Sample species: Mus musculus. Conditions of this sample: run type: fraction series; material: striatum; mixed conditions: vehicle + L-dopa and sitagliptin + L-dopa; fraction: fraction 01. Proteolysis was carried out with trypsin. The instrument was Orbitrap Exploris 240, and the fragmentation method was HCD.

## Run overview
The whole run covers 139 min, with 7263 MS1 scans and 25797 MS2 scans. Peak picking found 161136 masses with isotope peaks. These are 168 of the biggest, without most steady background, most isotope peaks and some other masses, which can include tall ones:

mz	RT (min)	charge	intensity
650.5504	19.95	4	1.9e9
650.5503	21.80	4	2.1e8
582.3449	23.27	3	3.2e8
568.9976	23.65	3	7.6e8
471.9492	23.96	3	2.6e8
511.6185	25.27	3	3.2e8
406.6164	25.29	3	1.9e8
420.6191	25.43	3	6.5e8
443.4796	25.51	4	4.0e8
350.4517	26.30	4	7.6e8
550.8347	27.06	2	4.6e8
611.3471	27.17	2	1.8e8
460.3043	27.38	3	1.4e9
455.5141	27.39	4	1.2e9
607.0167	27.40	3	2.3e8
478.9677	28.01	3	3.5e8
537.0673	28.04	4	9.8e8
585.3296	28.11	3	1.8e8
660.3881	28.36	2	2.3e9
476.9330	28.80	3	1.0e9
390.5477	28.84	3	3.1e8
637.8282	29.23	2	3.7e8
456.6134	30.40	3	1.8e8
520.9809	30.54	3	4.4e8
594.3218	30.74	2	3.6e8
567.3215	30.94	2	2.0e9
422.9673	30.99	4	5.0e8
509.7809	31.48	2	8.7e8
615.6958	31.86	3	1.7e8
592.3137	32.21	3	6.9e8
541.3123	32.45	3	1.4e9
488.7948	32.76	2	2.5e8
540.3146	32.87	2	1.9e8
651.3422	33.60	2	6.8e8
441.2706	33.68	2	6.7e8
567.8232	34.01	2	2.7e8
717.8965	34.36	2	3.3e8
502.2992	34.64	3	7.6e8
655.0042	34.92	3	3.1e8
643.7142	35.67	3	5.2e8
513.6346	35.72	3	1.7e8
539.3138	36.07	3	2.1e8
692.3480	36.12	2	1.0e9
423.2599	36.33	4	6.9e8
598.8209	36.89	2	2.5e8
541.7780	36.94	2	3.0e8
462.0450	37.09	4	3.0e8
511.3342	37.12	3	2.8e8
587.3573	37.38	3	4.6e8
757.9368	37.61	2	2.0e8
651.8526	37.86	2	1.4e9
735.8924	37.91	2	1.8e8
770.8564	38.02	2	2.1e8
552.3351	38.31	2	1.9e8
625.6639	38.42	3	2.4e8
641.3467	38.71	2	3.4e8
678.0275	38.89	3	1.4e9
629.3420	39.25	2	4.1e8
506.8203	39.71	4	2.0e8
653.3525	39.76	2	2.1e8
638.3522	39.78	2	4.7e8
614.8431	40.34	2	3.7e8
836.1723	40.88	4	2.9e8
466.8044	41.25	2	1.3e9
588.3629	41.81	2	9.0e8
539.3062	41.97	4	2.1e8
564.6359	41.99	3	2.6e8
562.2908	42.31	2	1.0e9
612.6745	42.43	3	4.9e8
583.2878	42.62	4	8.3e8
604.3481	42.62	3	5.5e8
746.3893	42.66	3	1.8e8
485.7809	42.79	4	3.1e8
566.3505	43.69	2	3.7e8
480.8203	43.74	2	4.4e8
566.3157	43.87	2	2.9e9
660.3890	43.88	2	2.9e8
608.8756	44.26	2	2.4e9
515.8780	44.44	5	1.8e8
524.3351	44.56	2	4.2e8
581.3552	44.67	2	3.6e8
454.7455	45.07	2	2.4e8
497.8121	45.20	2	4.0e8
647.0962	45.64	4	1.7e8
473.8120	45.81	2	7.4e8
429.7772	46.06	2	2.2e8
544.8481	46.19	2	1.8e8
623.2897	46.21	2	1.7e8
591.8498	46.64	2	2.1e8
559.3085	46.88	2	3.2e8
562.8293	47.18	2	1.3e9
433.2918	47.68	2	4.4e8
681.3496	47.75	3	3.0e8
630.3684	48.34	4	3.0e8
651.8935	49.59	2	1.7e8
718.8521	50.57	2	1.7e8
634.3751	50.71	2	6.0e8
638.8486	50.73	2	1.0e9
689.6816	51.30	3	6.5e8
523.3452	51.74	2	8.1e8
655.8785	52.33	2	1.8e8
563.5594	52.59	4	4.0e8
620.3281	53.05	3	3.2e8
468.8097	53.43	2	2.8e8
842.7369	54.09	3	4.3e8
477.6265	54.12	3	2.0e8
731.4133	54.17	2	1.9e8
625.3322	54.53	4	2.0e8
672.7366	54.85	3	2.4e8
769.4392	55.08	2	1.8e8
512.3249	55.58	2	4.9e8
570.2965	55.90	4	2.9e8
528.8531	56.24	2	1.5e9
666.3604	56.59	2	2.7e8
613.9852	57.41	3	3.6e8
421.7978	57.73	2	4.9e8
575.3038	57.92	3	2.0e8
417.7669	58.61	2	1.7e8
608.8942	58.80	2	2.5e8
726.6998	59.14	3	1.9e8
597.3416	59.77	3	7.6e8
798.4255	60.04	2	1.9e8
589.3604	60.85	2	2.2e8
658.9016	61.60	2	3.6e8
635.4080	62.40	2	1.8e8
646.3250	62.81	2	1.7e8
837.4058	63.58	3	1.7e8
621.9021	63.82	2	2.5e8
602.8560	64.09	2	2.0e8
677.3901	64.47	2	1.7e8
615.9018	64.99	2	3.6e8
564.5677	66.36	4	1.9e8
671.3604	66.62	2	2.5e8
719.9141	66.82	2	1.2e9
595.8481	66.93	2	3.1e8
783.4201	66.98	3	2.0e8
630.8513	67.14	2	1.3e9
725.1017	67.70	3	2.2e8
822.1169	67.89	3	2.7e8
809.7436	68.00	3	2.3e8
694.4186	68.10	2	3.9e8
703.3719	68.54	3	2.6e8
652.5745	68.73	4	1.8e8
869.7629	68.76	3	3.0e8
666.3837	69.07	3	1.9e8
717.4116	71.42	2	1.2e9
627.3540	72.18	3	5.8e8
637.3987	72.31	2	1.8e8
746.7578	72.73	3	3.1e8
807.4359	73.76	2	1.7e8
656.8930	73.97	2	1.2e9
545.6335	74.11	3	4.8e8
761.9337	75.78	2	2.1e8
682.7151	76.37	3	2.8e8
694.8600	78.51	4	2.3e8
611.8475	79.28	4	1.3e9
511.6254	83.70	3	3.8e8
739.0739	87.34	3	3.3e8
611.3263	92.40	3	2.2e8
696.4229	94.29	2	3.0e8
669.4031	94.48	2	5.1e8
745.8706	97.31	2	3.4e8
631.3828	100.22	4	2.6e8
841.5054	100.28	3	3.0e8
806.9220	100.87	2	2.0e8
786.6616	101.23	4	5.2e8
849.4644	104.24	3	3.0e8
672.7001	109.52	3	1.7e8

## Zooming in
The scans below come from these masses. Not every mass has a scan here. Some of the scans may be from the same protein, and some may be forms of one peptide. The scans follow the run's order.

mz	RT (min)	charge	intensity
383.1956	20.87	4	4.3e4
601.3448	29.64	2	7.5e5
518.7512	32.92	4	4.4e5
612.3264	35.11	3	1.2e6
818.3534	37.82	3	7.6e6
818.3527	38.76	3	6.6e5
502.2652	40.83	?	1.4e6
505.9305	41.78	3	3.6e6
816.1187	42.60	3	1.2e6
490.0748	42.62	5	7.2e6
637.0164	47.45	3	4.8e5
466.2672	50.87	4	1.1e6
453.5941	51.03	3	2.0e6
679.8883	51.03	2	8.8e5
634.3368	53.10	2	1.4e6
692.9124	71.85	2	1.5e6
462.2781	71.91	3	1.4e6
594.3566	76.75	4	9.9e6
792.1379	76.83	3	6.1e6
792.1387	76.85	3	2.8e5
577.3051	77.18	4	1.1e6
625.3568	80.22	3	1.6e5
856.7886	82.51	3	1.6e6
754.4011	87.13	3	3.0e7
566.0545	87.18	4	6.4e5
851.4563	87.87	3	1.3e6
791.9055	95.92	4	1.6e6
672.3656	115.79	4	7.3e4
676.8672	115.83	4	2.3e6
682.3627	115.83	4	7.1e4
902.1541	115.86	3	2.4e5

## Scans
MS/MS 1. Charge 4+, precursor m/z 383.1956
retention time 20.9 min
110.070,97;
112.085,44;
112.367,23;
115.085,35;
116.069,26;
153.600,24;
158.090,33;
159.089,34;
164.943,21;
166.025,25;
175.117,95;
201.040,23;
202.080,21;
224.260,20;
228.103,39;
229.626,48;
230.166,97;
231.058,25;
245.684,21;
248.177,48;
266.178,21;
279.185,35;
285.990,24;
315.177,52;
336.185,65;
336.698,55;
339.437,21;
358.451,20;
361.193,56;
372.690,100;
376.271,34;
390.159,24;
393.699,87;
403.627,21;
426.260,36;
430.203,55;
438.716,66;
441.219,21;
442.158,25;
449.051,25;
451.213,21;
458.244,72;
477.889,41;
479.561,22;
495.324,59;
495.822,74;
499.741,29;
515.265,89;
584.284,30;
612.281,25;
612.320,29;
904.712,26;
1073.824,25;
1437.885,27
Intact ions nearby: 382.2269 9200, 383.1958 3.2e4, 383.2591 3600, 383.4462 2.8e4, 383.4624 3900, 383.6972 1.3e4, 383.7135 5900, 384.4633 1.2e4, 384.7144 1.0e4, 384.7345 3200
Best match: (tmt)-RGADDDRGPWR
Confidence: confident
Labelled peaks:
112.085,immonium R-NH3
158.090,y1-NH3
159.089,immonium W
175.117,y1
229.626,y3++
230.166,intact tag
231.058,int(DD)
315.177,b4++
336.185,y5++
361.193,y2
372.690,b5++
393.699,y6++
426.260,b2-NH3
430.203,b6++
441.219,y3-NH3
451.213,y7++
458.244,y3
499.741,b7-NH3++
515.265,y4
612.320,b4-NH3

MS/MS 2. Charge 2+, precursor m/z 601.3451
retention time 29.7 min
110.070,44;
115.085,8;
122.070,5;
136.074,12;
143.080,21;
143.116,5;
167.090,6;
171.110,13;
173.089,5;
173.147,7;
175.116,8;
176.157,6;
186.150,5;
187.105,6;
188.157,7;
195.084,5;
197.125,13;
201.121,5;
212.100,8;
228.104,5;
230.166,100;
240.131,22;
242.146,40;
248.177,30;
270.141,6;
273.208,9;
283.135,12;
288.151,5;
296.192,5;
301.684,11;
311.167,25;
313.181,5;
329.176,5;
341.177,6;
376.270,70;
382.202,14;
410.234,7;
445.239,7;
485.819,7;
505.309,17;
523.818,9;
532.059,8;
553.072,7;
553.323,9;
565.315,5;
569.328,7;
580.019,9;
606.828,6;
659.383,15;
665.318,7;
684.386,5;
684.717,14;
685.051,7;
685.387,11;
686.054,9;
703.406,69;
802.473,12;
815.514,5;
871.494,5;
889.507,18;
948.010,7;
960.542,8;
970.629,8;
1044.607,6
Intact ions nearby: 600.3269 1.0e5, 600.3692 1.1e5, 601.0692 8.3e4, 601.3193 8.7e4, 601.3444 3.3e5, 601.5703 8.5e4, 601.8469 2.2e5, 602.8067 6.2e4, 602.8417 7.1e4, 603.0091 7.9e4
Best match: AAVASVTPEK(tmt)
Confidence: confident
Labelled peaks:
115.085,a2
143.080,b2
230.166,intact tag
242.146,b3
270.141,int(SVT-H2O)
288.151,int(SVT)
313.181,b4
329.176,int(AVAS)
376.270,y1
382.202,b5-H2O
505.309,y2
703.406,y4
802.473,y5
871.494,y6-H2O
889.507,y6
960.542,y7

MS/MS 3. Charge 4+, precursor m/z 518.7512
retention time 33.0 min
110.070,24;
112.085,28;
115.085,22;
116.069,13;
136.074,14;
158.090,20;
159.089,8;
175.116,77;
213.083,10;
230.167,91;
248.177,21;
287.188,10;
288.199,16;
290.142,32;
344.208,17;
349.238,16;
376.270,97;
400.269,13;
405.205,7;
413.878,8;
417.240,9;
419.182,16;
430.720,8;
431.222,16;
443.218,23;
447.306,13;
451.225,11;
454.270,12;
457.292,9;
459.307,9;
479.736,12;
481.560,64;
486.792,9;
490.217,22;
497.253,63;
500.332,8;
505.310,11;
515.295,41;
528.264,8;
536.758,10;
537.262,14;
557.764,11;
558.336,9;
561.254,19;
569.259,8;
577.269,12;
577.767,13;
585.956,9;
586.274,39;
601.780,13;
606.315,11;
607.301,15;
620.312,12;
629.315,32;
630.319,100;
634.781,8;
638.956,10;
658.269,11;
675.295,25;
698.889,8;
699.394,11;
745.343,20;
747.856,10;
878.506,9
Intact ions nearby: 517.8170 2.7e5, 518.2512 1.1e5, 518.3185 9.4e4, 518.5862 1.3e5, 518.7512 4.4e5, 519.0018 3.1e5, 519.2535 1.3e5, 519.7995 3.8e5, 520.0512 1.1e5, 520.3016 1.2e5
Best match: (tmt)-GLDDDRGPWRNAAEDR
Confidence: confident
Labelled peaks:
112.085,immonium R-NH3
158.090,y1-NH3
159.089,immonium W
175.116,y1
230.167,intact tag
287.188,b1
290.142,y2
400.269,b2
419.182,y3
443.218,y11+++
451.225,b6++
479.736,b7++
481.560,y12+++
490.217,y4
497.253,int(RGPW)
515.295,b3
528.264,b8++
557.764,y9++
561.254,y5
577.269,y10-H2O++
577.767,y10-NH3++
586.274,y10++
630.319,b4
658.269,y6-NH3
675.295,y6
745.343,b5
747.856,b11-NH3++

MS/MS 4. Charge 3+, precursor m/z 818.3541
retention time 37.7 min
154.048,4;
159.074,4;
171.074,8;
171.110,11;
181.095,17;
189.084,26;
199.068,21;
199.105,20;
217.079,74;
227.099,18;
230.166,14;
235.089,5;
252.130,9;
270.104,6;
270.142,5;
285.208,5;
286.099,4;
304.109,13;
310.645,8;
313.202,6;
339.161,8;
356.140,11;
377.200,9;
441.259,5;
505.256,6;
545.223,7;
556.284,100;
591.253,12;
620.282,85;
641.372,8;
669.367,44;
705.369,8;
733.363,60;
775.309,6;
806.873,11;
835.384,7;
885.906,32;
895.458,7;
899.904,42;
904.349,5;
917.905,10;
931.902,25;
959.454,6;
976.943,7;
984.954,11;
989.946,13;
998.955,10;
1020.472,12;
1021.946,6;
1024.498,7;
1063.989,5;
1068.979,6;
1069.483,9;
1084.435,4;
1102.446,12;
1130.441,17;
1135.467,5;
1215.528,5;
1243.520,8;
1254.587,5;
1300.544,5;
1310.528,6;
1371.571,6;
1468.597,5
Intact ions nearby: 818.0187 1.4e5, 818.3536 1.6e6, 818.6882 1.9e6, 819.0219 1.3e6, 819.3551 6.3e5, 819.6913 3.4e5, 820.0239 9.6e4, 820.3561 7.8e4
Best match: (tmt)-M(ox)QDIPEETESRDGEPTASES
Confidence: fairly confident
Labelled peaks:
217.079,y2-H2O
230.166,intact tag
235.089,y2
252.130,int(PTA-H2O)
270.142,int(PTA)
304.109,y3-H2O
356.140,int(PEE)
377.200,b1
441.259,b2-CH4SO
505.256,b2
556.284,b3-CH4SO
591.253,y6
620.282,b3
669.367,b4-CH4SO
705.369,a4
733.363,b4
895.458,b6-CH4SO
931.902,b14++
959.454,b6
1021.946,b16-H2O++
1024.498,b7-CH4SO
1135.467,y11
1254.587,b9-CH4SO

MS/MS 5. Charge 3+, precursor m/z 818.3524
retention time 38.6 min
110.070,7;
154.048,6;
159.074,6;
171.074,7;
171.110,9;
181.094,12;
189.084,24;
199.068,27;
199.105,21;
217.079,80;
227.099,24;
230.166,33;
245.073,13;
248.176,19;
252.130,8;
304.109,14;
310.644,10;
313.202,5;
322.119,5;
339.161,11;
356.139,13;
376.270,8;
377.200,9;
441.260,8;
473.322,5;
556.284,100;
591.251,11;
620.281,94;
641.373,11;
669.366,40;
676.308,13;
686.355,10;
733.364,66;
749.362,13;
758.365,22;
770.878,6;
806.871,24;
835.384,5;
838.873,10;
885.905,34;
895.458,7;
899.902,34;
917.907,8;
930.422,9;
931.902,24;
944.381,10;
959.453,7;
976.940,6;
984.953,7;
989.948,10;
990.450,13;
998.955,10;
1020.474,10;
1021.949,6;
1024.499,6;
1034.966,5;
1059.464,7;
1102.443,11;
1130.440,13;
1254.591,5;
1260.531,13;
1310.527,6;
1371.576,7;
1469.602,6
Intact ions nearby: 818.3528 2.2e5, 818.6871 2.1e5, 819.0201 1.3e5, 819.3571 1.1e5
Same precursor as scan 4. The peaks in common include that scan's b1, b3, b4, b6, b14++ and y6.
Best match: (tmt)-M(ox)QDIPEETESRDGEPTASES
Confidence: fairly confident
Labelled peaks:
217.079,y2-H2O
230.166,intact tag
304.109,y3-H2O
322.119,y3
356.139,int(PEE)
377.200,b1
441.260,b2-CH4SO
556.284,b3-CH4SO
591.251,y6
620.281,b3
669.366,b4-CH4SO
733.364,b4
838.873,b12++
895.458,b6-CH4SO
931.902,b14++
959.453,b6
1021.949,b16-H2O++
1024.499,b7-CH4SO
1254.591,b9-CH4SO

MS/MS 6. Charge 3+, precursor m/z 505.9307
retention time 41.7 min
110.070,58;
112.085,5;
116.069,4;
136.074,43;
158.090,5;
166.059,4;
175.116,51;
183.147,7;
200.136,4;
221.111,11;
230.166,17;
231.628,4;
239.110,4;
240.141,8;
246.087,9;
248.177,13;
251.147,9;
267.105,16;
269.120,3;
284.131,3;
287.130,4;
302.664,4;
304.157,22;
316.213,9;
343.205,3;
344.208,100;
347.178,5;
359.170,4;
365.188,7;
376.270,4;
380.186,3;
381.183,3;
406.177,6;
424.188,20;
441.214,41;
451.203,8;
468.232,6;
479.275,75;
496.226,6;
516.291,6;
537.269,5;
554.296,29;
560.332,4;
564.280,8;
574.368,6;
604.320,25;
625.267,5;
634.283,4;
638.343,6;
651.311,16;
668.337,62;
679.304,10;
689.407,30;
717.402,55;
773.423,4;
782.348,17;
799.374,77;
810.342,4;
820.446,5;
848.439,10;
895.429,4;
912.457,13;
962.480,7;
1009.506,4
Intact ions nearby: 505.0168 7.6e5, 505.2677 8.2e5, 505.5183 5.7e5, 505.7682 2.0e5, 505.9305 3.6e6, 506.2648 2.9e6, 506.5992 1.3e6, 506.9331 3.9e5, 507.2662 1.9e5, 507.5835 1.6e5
Best match: (tmt)-NYPIMNLHER
Confidence: confident
Labelled peaks:
110.070,immonium H
112.085,immonium R-NH3
136.074,immonium Y
158.090,y1-NH3
175.116,y1
221.111,y3++
230.166,intact tag
239.110,int(HE-CO)
246.087,int(MN)
251.147,int(LH)
267.105,int(HE)
287.130,y2-NH3
304.157,y2
316.213,a1
344.208,b1
359.170,int(IMN)
365.188,int(NLH)
380.186,int(LHE)
424.188,y3-NH3
441.214,y3
479.275,a2
496.226,int(MNLH)
537.269,y4-NH3
554.296,y4
604.320,b3
651.311,y5-NH3
668.337,y5
689.407,a4
717.402,b4
782.348,y6-NH3
799.374,y6
820.446,a5
848.439,b5
895.429,y7-NH3
912.457,y7
962.480,b6
1009.506,y8

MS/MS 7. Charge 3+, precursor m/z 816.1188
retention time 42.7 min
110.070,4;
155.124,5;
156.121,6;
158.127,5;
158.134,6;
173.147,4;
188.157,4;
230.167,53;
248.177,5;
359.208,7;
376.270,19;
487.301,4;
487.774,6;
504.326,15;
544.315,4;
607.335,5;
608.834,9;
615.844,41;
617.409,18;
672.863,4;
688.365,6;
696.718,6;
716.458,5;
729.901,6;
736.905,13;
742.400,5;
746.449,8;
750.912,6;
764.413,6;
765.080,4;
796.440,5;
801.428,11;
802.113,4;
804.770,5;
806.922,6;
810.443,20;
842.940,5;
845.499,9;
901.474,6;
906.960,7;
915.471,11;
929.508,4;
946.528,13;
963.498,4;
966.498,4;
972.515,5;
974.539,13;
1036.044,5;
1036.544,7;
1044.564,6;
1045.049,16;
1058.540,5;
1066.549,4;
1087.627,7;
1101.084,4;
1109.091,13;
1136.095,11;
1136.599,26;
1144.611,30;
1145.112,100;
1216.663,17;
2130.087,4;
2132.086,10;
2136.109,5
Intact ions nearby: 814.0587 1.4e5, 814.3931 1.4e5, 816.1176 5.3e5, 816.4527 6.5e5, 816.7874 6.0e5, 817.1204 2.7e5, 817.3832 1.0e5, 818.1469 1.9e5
Best match: (tmt)-EK(tmt)EELEQREAELQK(tmt)
Confidence: confident
Labelled peaks:
230.167,intact tag
359.208,b1
376.270,y1
487.301,y2-NH3
487.774,b4++
504.326,y2
544.315,b5++
607.335,y8-NH3++
608.834,b6++
615.844,y8++
617.409,y3
672.863,b7++
696.718,y13+++
716.458,b2
736.905,y10++
742.400,b8-NH3++
746.449,y4
750.912,b8++
801.428,y11++
806.922,b9-NH3++
810.443,prec-NH3+++
845.499,b3
906.960,b11-NH3++
915.471,b11++
929.508,y6-NH3
946.528,y6
963.498,b12-NH3++
974.539,b4
1036.044,b13++
1036.544,b13++ isotope
1044.564,y13++
1087.627,b5
1216.663,b6

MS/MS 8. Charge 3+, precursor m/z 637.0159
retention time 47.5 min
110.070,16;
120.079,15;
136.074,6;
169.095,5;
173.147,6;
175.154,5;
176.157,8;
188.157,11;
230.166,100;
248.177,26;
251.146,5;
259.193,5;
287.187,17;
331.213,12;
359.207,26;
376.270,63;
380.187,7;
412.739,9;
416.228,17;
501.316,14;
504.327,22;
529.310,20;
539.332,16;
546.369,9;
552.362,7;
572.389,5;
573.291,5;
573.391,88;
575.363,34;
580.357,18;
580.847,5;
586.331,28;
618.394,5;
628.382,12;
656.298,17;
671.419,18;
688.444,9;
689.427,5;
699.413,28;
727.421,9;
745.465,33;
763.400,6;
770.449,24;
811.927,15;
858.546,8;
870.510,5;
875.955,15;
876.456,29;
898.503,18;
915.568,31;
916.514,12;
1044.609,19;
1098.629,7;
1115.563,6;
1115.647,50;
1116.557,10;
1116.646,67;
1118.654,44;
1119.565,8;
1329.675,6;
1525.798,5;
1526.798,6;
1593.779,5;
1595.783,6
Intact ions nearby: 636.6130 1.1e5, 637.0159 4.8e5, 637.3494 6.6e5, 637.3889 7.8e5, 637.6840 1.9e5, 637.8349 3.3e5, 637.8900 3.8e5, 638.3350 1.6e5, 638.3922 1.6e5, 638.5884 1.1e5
Best match: (tmt)-GPPVFTQEERYK(tmt)
Confidence: confident
Labelled peaks:
120.079,immonium F
136.074,immonium Y
230.166,intact tag
259.193,a1
287.187,b1
376.270,y1
412.739,y4++
539.332,y2
552.362,a4
580.357,b4
727.421,b5
763.400,y10++
811.927,y11++
1329.675,y8
1525.798,y10
1526.798,y10 isotope
Looks chimeric with: (tmt)-EGLGLAQK(tmt), 2+, precursor 637.39. Ions: b2 416.228, y2 504.327, b3 529.310, y3 575.363, b4 586.331, y4 688.444, b5 699.413, y5 745.465, b6 770.449, y6 858.546, b7 898.503, y7 915.568

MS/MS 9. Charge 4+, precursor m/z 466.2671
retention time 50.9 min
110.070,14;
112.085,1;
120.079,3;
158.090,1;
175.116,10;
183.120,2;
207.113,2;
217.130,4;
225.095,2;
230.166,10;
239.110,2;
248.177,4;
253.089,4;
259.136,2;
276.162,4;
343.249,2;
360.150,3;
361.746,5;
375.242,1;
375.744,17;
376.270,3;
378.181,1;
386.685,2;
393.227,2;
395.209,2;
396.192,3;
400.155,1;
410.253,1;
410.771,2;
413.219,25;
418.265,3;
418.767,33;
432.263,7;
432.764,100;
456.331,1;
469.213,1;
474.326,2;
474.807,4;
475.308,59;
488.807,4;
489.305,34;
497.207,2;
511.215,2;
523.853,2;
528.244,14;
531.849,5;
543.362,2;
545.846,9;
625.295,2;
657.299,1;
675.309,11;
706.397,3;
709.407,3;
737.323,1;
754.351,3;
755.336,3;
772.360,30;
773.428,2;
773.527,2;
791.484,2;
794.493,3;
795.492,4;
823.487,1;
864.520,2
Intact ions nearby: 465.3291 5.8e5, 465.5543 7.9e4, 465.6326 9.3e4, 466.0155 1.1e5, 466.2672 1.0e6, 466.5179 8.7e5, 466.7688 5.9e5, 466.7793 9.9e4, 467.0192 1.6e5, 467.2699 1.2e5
Best match: (tmt)-YK(tmt)NILPFDHTR
Confidence: confident
Labelled peaks:
110.070,immonium H
112.085,immonium R-NH3
120.079,immonium F
158.090,y1-NH3
175.116,y1
207.113,y3++
225.095,int(DH-CO)
230.166,intact tag
239.110,int(HT)
253.089,int(DH)
259.136,y2-NH3
276.162,y2
360.150,int(PFD)
375.744,b2++
386.685,y6++
393.227,b1
395.209,y3-H2O
396.192,y3-NH3
400.155,int(FDH)
413.219,y3
432.764,b3++
489.305,b4++
497.207,int(PFDH)
511.215,y4-NH3
528.244,y4
545.846,b5++
657.299,y5-H2O
675.309,y5
754.351,y6-H2O
755.336,y6-NH3
772.360,y6
864.520,b3

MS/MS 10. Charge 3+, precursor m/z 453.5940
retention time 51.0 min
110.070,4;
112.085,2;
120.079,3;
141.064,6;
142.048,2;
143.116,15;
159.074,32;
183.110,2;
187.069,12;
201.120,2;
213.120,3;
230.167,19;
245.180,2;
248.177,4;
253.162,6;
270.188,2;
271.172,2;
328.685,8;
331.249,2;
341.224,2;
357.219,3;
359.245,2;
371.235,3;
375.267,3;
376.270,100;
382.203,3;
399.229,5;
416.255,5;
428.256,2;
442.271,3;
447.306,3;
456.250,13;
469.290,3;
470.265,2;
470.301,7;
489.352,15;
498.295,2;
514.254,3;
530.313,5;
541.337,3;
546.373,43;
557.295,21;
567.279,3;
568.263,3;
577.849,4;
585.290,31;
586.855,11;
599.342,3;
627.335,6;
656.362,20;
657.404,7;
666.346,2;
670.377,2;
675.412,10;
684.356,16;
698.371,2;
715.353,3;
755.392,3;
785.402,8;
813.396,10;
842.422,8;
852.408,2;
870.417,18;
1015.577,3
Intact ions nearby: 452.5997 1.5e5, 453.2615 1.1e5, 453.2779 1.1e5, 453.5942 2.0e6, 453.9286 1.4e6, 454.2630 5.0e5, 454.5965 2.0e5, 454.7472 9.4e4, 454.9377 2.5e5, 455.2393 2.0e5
Best match: DALREVEGLK(tmt)
Confidence: confident
Labelled peaks:
112.085,immonium R-NH3
159.074,a2
187.069,b2
230.167,intact tag
245.180,y2++
270.188,int(LR)
341.224,int(ALR)
359.245,y1-NH3
376.270,y1
399.229,int(LRE)
428.256,a4
456.250,b4
470.265,int(ALRE)
489.352,y2
498.295,int(LREV)
514.254,int(REVE)
530.313,y7++
546.373,y3
557.295,a5
567.279,b5-H2O
568.263,b5-NH3
577.849,y8-H2O++
585.290,b5
586.855,y8++
656.362,a6
657.404,y4-H2O
666.346,b6-H2O
675.412,y4
684.356,b6
785.402,a7
813.396,b7
842.422,a8
852.408,b8-H2O
870.417,b8

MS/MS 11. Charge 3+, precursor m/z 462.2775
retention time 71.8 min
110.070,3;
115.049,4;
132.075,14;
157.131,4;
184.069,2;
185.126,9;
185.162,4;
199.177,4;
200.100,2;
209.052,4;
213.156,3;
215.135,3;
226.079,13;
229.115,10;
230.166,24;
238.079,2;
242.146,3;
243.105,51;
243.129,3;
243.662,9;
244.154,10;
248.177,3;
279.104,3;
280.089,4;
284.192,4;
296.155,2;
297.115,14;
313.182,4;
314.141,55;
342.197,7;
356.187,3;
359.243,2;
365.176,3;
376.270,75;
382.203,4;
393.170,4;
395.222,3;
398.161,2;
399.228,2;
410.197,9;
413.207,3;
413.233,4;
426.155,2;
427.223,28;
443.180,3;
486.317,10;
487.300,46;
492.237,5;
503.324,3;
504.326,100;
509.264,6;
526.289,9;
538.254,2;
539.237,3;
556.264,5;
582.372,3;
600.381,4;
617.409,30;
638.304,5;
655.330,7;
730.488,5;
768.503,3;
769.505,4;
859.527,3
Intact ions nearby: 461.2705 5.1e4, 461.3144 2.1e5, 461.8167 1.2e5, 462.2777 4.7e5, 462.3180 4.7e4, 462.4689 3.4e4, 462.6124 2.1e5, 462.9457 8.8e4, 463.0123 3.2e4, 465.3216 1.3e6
Best match: NQALVELLQK(tmt)
Confidence: confident
Labelled peaks:
157.131,int(AL-CO)
185.126,int(AL)
185.162,int(LV-CO)
200.100,int(QA)
213.156,int(LV)
215.135,int(EL-CO)
226.079,b2-NH3
229.115,int(VE)
230.166,intact tag
242.146,int(LQ)
243.105,b2
243.129,int(EL)
244.154,y2-NH3++
284.192,int(ALV)
297.115,b3-NH3
313.182,int(QAL)
314.141,b3
342.197,int(LVE)
359.243,y1-NH3
376.270,y1
399.228,a4
410.197,b4-NH3
413.233,int(ALVE)
427.223,b4
486.317,y2-H2O
487.300,y2-NH3
504.326,y2
509.264,b5-NH3
526.289,b5
600.381,y3-NH3
617.409,y3
638.304,b6-NH3
655.330,b6
730.488,y4
859.527,y5

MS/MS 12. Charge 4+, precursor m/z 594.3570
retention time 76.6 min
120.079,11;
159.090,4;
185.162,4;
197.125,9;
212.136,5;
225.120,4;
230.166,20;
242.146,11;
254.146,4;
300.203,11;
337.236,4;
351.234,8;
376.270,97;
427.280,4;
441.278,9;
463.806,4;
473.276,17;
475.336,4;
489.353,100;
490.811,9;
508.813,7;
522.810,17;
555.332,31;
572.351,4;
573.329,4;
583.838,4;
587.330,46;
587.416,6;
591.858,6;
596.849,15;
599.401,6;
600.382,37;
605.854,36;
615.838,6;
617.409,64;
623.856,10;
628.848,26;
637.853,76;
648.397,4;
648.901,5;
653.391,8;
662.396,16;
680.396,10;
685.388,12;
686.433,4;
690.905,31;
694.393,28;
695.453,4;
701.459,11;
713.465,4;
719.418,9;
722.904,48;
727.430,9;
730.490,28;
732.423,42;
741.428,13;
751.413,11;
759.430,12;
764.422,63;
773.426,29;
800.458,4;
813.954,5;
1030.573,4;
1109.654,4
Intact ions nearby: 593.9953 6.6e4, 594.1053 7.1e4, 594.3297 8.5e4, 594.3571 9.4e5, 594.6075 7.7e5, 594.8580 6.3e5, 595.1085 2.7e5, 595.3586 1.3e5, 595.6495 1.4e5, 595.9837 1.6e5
Best match: (tmt)-K(tmt)NPM(ox)VETLGTVLQLK(tmt)
Confidence: confident
Labelled peaks:
230.166,intact tag
242.146,int(LQ)
351.234,b2++
376.270,y1
473.276,b4++
489.353,y2
522.810,b5++
587.330,b6++
587.416,b1
599.401,y3-H2O
600.382,y3-NH3
617.409,y3
628.848,b7-H2O++
637.853,b7++
685.388,b8-H2O++
694.393,b8++
701.459,b2
713.465,y4-NH3
722.904,b9++
730.490,y4
764.422,b10-H2O++
773.426,b10++
813.954,b11-H2O++
1109.654,b6-CH4SO

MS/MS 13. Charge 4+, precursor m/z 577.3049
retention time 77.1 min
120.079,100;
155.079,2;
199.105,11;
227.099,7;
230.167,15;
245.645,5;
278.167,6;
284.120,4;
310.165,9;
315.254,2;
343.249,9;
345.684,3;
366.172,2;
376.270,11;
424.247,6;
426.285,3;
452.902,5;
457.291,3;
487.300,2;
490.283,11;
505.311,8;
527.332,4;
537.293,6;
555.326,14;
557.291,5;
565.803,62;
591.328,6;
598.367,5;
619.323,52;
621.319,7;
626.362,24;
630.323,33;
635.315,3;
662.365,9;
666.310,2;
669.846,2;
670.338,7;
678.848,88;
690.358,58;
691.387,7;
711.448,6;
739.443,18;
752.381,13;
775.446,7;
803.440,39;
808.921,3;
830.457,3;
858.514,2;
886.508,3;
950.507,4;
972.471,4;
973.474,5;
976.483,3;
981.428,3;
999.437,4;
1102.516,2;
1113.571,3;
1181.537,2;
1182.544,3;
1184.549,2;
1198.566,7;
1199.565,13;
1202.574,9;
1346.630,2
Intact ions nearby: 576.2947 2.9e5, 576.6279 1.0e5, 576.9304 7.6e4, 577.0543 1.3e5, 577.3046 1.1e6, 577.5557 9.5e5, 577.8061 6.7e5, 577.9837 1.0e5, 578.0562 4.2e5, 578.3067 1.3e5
Best match: (tmt)-LM(ox)EALFPEGPERWEK(tmt)
Confidence: confident
Labelled peaks:
120.079,immonium F
155.079,int(GP)
199.105,int(PE-CO)
227.099,int(PE)
230.167,intact tag
284.120,int(PEG)
315.254,a1
343.249,b1
376.270,y1
424.247,y4++
426.285,b2-CH4SO
452.902,y9+++
487.300,y2-H2O
490.283,b2
505.311,y2
537.293,y6++
555.326,b3-CH4SO
557.291,y7-NH3++
565.803,y7++
591.328,a3
619.323,b3
621.319,y8-H2O++
626.362,b4-CH4SO
630.323,y8++
662.365,a4
666.310,int(PEGPER)
669.846,y9-H2O++
670.338,y9-NH3++
678.848,y9++
690.358,b4
691.387,y3
739.443,b5-CH4SO
752.381,y10++
775.446,a5
803.440,b5
808.921,y11++
830.457,y4-NH3
886.508,b6-CH4SO
950.507,b6
973.474,y14-H2O++
1113.571,y7-NH3

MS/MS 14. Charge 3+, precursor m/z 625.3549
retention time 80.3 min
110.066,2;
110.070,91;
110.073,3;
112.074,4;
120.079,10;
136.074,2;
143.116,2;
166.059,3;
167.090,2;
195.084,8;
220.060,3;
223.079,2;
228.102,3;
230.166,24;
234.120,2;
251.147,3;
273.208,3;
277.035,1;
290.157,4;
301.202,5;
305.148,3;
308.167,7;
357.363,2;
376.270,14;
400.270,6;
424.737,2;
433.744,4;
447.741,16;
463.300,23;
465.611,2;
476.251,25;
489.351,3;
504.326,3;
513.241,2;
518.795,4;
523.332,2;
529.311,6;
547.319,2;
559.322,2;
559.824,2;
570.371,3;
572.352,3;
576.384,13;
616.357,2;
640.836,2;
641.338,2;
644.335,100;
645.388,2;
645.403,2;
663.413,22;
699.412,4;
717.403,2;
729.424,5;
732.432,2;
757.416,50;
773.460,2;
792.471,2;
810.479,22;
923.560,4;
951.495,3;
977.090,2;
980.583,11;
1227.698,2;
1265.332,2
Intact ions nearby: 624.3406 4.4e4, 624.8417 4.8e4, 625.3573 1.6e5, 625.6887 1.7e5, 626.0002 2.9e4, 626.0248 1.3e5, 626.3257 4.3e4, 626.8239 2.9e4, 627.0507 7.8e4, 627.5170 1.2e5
Best match: (tmt)-AVEDIHGLFSLSK(tmt)
Confidence: confident
Labelled peaks:
110.070,immonium H
120.079,immonium F
167.090,int(HG-CO)
195.084,int(HG)
230.166,intact tag
251.147,int(IH)
273.208,a1
301.202,b1
308.167,int(IHG)
376.270,y1
400.270,b2
447.741,b6++
463.300,y2
476.251,b7++
529.311,b3
559.322,y8++
559.824,y8++ isotope
576.384,y3
640.836,b10-H2O++
641.338,b10-H2O++ isotope
644.335,b4
645.403,y4-H2O
663.413,y4
729.424,a5
757.416,b5
792.471,y5-H2O
810.479,y5
923.560,y6
951.495,b7
980.583,y7

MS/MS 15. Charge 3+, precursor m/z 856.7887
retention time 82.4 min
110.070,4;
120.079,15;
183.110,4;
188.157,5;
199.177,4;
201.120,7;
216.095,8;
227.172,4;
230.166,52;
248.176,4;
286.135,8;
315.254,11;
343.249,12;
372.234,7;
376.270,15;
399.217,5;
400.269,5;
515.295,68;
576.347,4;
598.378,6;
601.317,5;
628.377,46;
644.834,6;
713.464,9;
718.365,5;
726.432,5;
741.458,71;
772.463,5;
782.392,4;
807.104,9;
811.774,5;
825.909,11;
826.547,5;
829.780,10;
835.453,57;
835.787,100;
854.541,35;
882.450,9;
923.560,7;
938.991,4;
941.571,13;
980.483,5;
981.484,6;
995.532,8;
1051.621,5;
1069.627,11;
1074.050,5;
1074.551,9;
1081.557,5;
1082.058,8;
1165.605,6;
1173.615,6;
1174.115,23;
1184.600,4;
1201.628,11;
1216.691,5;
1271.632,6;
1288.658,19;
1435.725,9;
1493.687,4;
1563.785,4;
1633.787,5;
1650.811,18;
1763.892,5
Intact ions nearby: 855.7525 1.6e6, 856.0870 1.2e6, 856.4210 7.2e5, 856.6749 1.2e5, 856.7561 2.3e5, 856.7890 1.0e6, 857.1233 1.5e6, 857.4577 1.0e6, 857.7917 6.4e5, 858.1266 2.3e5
Best match: (tmt)-LGDLLISQFSGSNAEQM(ox)RK(tmt)
Confidence: confident
Labelled peaks:
120.079,immonium F
230.166,intact tag
286.135,int(GDL)
315.254,a1
343.249,b1
376.270,y1
399.217,int(GDLL)
400.269,b2
515.295,b3
628.377,b4
713.464,a5
741.458,b5
826.547,a6
835.453,prec-CH4SO+++
835.787,prec-CH4SO+++ isotope
854.541,b6
923.560,b7-H2O
941.571,b7
1051.621,b8-H2O
1069.627,b8
1201.628,y9-CH4SO
1216.691,b9
1288.658,y10-CH4SO
1435.725,y11-CH4SO
1563.785,y12-CH4SO
1650.811,y13-CH4SO
1763.892,y14-CH4SO

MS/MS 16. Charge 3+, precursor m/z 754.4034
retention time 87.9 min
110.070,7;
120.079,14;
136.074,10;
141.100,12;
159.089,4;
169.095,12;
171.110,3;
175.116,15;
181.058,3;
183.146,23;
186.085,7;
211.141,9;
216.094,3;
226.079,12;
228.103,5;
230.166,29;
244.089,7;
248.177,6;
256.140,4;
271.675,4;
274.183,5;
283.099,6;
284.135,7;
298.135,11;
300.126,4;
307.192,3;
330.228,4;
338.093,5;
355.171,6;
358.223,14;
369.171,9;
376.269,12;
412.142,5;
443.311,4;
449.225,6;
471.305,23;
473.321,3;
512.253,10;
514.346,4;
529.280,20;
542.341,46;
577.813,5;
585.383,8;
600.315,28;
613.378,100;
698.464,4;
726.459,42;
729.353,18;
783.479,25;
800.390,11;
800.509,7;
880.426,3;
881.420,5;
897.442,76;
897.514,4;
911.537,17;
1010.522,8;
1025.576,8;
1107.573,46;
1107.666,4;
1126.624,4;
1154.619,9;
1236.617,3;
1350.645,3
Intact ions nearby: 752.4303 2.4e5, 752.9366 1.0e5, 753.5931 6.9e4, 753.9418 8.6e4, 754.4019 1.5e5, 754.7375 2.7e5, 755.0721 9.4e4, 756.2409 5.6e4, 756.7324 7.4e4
Best match: (tmt)-QLAALGQNEPLPAEAPWAR
Confidence: confident
Labelled peaks:
141.100,int(PA-CO)
159.089,immonium W
169.095,int(PA)
171.110,int(LG)
175.116,y1
183.146,int(PL-CO)
186.085,int(GQ)
211.141,int(PL)
216.094,int(NE-CO)
226.079,int(NE-H2O)
230.166,intact tag
244.089,int(NE)
256.140,int(PW-CO)
284.135,int(PW)
298.135,int(PAE)
300.126,int(GQN)
330.228,a1
355.171,int(APW)
358.223,b1
369.171,int(PAEA)
443.311,a2
449.225,y8++
471.305,b2
512.253,y4-NH3
514.346,a3
529.280,y4
542.341,b3
585.383,a4
600.315,y5
613.378,b4
698.464,a5
726.459,b5
729.353,y6
783.479,b6
800.390,y7
897.442,y8
911.537,b7
1010.522,y9
1025.576,b8
1107.573,y10
1126.624,a9
1154.619,b9
1236.617,y11

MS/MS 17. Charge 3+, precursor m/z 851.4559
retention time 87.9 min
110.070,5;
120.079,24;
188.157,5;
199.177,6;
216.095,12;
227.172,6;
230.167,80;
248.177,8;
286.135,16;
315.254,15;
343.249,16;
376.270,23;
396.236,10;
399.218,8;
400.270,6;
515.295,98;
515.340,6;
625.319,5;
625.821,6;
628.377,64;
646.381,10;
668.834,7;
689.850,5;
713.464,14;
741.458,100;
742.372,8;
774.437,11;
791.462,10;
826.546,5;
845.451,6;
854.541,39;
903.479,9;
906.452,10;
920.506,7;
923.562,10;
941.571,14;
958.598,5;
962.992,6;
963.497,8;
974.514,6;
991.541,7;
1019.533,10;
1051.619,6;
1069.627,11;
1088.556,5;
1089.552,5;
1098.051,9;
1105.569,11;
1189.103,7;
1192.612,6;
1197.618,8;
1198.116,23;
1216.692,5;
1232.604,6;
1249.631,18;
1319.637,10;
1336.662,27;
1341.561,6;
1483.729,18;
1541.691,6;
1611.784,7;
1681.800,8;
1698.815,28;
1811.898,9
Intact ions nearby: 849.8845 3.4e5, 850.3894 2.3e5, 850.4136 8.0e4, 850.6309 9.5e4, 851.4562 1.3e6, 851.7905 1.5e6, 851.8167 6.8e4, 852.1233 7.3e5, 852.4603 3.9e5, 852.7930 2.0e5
Compared with scan 15, the neutral mass is about 16.00 Da lighter. Shared peaks include that scan's b3, b4, b5, b6, b7, b8, b9 and y1.
Best match: (tmt)-LGDLLISQFSGSNAEQMRK(tmt)
Confidence: confident
Labelled peaks:
120.079,immonium F
199.177,int(LL-CO)
216.095,int(SQ)
227.172,int(LL)
230.167,intact tag
286.135,int(GDL)
315.254,a1
343.249,b1
376.270,y1
396.236,y4++
399.218,int(GDLL)
400.270,b2
515.295,b3
515.340,y2-NH3
625.319,y9++
625.821,y9++ isotope
628.377,b4
646.381,y3-NH3
668.834,y10++
713.464,a5
741.458,b5
742.372,y11++
774.437,y4-NH3
791.462,y4
826.546,a6
845.451,prec-H2O+++
854.541,b6
903.479,y5-NH3
906.452,y14++
920.506,y5
923.562,b7-H2O
941.571,b7
962.992,y15++
963.497,y15++ isotope
974.514,y6-NH3
991.541,y6
1019.533,y16++
1051.619,b8-H2O
1069.627,b8
1088.556,y7-NH3
1089.552,y7-NH3 isotope
1192.612,y8
1216.692,b9
1232.604,y9-NH3
1249.631,y9
1319.637,y10-NH3
1336.662,y10
1483.729,y11
1611.784,y12
1681.800,y13-NH3
1698.815,y13
1811.898,y14

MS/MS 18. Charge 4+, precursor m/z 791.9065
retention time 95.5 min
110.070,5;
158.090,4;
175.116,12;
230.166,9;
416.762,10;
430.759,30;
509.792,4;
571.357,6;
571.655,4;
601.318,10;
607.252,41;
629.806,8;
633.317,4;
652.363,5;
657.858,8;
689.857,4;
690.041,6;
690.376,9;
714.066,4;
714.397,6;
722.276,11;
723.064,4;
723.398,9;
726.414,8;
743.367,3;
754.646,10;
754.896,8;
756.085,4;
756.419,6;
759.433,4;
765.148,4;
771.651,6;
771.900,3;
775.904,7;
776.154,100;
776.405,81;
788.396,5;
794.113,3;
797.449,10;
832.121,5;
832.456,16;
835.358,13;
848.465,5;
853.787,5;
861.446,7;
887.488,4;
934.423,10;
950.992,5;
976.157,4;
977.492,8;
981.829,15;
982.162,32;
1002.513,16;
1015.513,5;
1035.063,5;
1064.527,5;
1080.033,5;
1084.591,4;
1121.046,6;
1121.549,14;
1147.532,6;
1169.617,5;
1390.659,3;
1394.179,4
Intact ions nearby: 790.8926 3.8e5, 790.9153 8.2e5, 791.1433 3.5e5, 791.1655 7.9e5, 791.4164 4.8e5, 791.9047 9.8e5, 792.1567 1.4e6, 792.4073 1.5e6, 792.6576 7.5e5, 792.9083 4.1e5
Best match: (tmt)-GK(tmt)TDM(ox)EEIIQRIENVVLDANC(cam)SR
Confidence: fairly confident
Labelled peaks:
158.090,y1-NH3
175.116,y1
230.166,intact tag
430.759,b4++
607.252,y5
633.317,b7++
689.857,b8++
722.276,y6
775.904,prec-CH4SO++++
835.358,y7
934.423,y8
1147.532,y10

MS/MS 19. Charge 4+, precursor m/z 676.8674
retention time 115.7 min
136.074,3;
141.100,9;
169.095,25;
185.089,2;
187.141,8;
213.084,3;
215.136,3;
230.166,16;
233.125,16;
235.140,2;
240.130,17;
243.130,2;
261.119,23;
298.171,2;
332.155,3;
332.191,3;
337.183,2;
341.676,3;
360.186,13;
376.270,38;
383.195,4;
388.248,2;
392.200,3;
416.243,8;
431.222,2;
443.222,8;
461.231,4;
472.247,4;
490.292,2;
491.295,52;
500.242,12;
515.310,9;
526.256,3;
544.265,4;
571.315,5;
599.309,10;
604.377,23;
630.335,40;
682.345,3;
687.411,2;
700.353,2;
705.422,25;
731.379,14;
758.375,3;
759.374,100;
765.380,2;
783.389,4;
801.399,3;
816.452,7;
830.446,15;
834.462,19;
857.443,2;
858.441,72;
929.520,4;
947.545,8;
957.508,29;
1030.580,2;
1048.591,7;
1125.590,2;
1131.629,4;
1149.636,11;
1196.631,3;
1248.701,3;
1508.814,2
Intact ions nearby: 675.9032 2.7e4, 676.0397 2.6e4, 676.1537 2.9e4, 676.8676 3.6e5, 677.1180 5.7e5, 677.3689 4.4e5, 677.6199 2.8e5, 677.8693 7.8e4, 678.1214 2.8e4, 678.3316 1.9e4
Best match: (tmt)-WVDEVVPAAPYVTTLETLDK(tmt)
Confidence: confident
Labelled peaks:
136.074,immonium Y
141.100,int(PA-CO)
169.095,int(PA)
187.141,int(TL-CO)
215.136,int(TL)
230.166,intact tag
233.125,int(PY-CO)
240.130,int(PAA)
243.130,int(LE)
261.119,int(PY)
332.155,int(APY)
337.183,int(PAAP)
360.186,int(PYV)
376.270,y1
388.248,a1
416.243,b1
431.222,int(APYV)
461.231,int(PYVT)
491.295,y2
500.242,int(PAAPY)
515.310,b2
599.309,int(PAAPYV)
604.377,y3
630.335,b3
687.411,y4-H2O
705.422,y4
731.379,a4
759.374,b4
816.452,y5-H2O
830.446,a5
834.462,y5
858.441,b5
947.545,y6
957.508,b6
1030.580,y7-H2O
1048.591,y7
1125.590,b8
1131.629,y8-H2O
1149.636,y8
1196.631,b9
1248.701,y9
1508.814,y11

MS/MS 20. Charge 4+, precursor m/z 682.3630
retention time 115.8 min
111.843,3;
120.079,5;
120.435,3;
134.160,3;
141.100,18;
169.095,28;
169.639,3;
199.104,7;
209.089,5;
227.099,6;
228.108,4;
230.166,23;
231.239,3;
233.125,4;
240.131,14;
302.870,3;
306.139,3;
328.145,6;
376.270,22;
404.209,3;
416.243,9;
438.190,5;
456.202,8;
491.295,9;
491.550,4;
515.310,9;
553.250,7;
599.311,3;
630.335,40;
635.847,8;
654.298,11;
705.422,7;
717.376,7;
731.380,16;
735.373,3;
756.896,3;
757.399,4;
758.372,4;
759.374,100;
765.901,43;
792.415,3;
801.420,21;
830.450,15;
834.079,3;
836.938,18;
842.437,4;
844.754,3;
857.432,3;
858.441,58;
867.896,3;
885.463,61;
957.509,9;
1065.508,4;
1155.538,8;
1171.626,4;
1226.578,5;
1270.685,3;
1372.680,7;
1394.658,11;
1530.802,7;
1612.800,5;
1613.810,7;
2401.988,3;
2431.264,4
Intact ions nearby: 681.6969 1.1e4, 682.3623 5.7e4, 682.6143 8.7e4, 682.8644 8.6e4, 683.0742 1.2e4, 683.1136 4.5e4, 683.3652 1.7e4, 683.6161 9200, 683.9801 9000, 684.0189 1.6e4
Against scan 19, the neutral mass is about 21.98 Da heavier. Shared peaks include scan 19's b2, b3, b4, b5, b6, y1, y2 and y4. Shifted by that mass: that scan's y8 to 1171.626, y9 to 1270.685, y11 to 1530.802.
Best match: (tmt)-WVDEVVPAAPYVTTLETLDK(tmt), carrying a sodium ion in place of a proton (+21.982 Da) at an undetermined site
Confidence: fairly confident
Labelled peaks:
141.100,int(PA-CO)
169.095,int(PA)
230.166,intact tag
240.131,int(PAA)
376.270,y1
416.243,b1
491.295,y2
515.310,b2
599.311,int(PAAPYV)
630.335,b3
635.847,y9++
705.422,y4
717.376,y10++
731.380,a4
756.896,y11-H2O++
757.399,y11-H2O++ isotope
759.374,b4
765.901,y11++
792.415,y12-H2O++
801.420,y12++
830.450,a5
836.938,y13++
858.441,b5
885.463,y14++
957.509,b6
1171.626,y8
1270.685,y9
1530.802,y11

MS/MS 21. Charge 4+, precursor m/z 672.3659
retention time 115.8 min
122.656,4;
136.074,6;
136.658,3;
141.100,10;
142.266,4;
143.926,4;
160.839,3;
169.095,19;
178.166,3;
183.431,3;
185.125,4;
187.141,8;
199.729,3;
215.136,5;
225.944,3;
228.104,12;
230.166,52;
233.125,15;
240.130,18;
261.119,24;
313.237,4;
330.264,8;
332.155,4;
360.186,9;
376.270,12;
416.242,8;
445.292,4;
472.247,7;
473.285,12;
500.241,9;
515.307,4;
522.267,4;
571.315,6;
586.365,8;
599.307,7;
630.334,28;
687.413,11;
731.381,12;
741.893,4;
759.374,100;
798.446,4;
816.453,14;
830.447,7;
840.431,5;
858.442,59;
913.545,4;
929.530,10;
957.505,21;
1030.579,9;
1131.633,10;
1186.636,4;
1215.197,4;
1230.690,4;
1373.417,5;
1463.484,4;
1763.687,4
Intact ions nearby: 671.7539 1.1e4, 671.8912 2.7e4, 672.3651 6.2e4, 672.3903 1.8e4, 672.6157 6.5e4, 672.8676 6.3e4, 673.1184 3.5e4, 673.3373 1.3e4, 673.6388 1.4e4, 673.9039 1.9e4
Relative to scan 19, this peptide measures about 18.01 Da lighter. The peaks in common include scan 19's b1, b2, b3, b4, b5, b6 and y1. Shifted by that mass: scan 19's y2 to 473.285, y3 to 586.365, y4 to 687.413, y5 to 816.453, y6 to 929.530.
Best match: (tmt)-WVDEVVPAAPYVTTLETLD(-h2o)K(tmt)
Confidence: fairly confident
Labelled peaks:
136.074,immonium Y
141.100,int(PA-CO)
169.095,int(PA)
187.141,int(TL-CO)
215.136,int(TL)
230.166,intact tag
233.125,int(PY-CO)
240.130,int(PAA)
261.119,int(PY)
332.155,int(APY)
360.186,int(PYV)
376.270,y1
416.242,b1
473.285,y2
500.241,int(PAAPY)
515.307,b2
586.365,y3
599.307,int(PAAPYV)
630.334,b3
687.413,y4
731.381,a4
759.374,b4
798.446,y5-H2O
816.453,y5
830.447,a5
840.431,b5-H2O
858.442,b5
929.530,y6
957.505,b6
1030.579,y7
1131.633,y8
1230.690,y9

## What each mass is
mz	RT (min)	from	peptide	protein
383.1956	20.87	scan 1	(tmt)-RGADDDRGPWR	Eif3a
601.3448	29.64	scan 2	AAVASVTPEK(tmt)	Arhgef2
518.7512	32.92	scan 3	(tmt)-GLDDDRGPWRNAAEDR	Eif3a
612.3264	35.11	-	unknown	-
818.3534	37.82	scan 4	(tmt)-M(ox)QDIPEETESRDGEPTASES	Arhgef2
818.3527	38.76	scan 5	(tmt)-M(ox)QDIPEETESRDGEPTASES	Arhgef2
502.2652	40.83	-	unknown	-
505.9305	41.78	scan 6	(tmt)-NYPIMNLHER	Pcyt2
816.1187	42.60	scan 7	(tmt)-EK(tmt)EELEQREAELQK(tmt)	Eif3a
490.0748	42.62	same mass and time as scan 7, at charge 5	(tmt)-EK(tmt)EELEQREAELQK(tmt)	Eif3a
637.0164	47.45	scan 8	(tmt)-GPPVFTQEERYK(tmt)	Pcyt2
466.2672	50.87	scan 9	(tmt)-YK(tmt)NILPFDHTR	Ptpn11
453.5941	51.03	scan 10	DALREVEGLK(tmt)	Arhgef2
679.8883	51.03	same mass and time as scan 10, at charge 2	DALREVEGLK(tmt)	Arhgef2
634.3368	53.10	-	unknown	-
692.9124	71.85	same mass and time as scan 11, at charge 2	NQALVELLQK(tmt)	Arhgef2
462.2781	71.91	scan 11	NQALVELLQK(tmt)	Arhgef2
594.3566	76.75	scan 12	(tmt)-K(tmt)NPM(ox)VETLGTVLQLK(tmt)	Ptpn11
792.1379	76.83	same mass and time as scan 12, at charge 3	(tmt)-K(tmt)NPM(ox)VETLGTVLQLK(tmt)	Ptpn11
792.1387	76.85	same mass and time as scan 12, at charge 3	(tmt)-K(tmt)NPM(ox)VETLGTVLQLK(tmt)	Ptpn11
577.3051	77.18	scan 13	(tmt)-LM(ox)EALFPEGPERWEK(tmt)	Arhgef2
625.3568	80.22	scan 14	(tmt)-AVEDIHGLFSLSK(tmt)	Eif3a
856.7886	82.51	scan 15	(tmt)-LGDLLISQFSGSNAEQM(ox)RK(tmt)	Arhgef2
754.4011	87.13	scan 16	(tmt)-QLAALGQNEPLPAEAPWAR	Arhgef2
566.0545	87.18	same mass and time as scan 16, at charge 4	(tmt)-QLAALGQNEPLPAEAPWAR	Arhgef2
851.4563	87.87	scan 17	(tmt)-LGDLLISQFSGSNAEQMRK(tmt)	Arhgef2
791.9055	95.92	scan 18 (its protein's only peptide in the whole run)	(tmt)-GK(tmt)TDM(ox)EEIIQRIENVVLDANC(cam)SR	Paip1 (rests on one peptide)
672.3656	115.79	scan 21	(tmt)-WVDEVVPAAPYVTTLETLD(-h2o)K(tmt)	Pcyt2
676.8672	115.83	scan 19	(tmt)-WVDEVVPAAPYVTTLETLDK(tmt)	Pcyt2
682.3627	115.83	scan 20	(tmt)-WVDEVVPAAPYVTTLETLDK(tmt) with a sodium ion in place of a proton (+21.982 Da); the site is not settled	Pcyt2
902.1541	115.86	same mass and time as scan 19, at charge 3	(tmt)-WVDEVVPAAPYVTTLETLDK(tmt)	Pcyt2

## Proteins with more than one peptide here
- Scans 1, 3, 7 and 14: 4 peptides of Eukaryotic translation initiation factor 3 subunit A (Eif3a, P23116). These scans cover residues 252-264, 590-603, 1082-1097 and 1101-1111 of its 1344 residues.
- Scans 2, 4, 5, 10, 11, 13, 15, 16 and 17: 7 peptides of Rho guanine nucleotide exchange factor 2 (Arhgef2, Q60875). These scans cover residues 319-337, 602-611, 658-667, 761-775, 789-798, 858-876 and 966-985 of its 985 residues.
- Scans 6, 8, 19, 20 and 21: 3 peptides of Ethanolamine-phosphate cytidylyltransferase (Pcyt2, Q922E4). These scans cover residues 67-78, 85-104 and 280-289 of its 404 residues.
- Scans 9 and 12: 2 peptides of Tyrosine-protein phosphatase non-receptor type 11 (Ptpn11, P35235). These scans cover residues 199-213 and 279-289 of its 593 residues.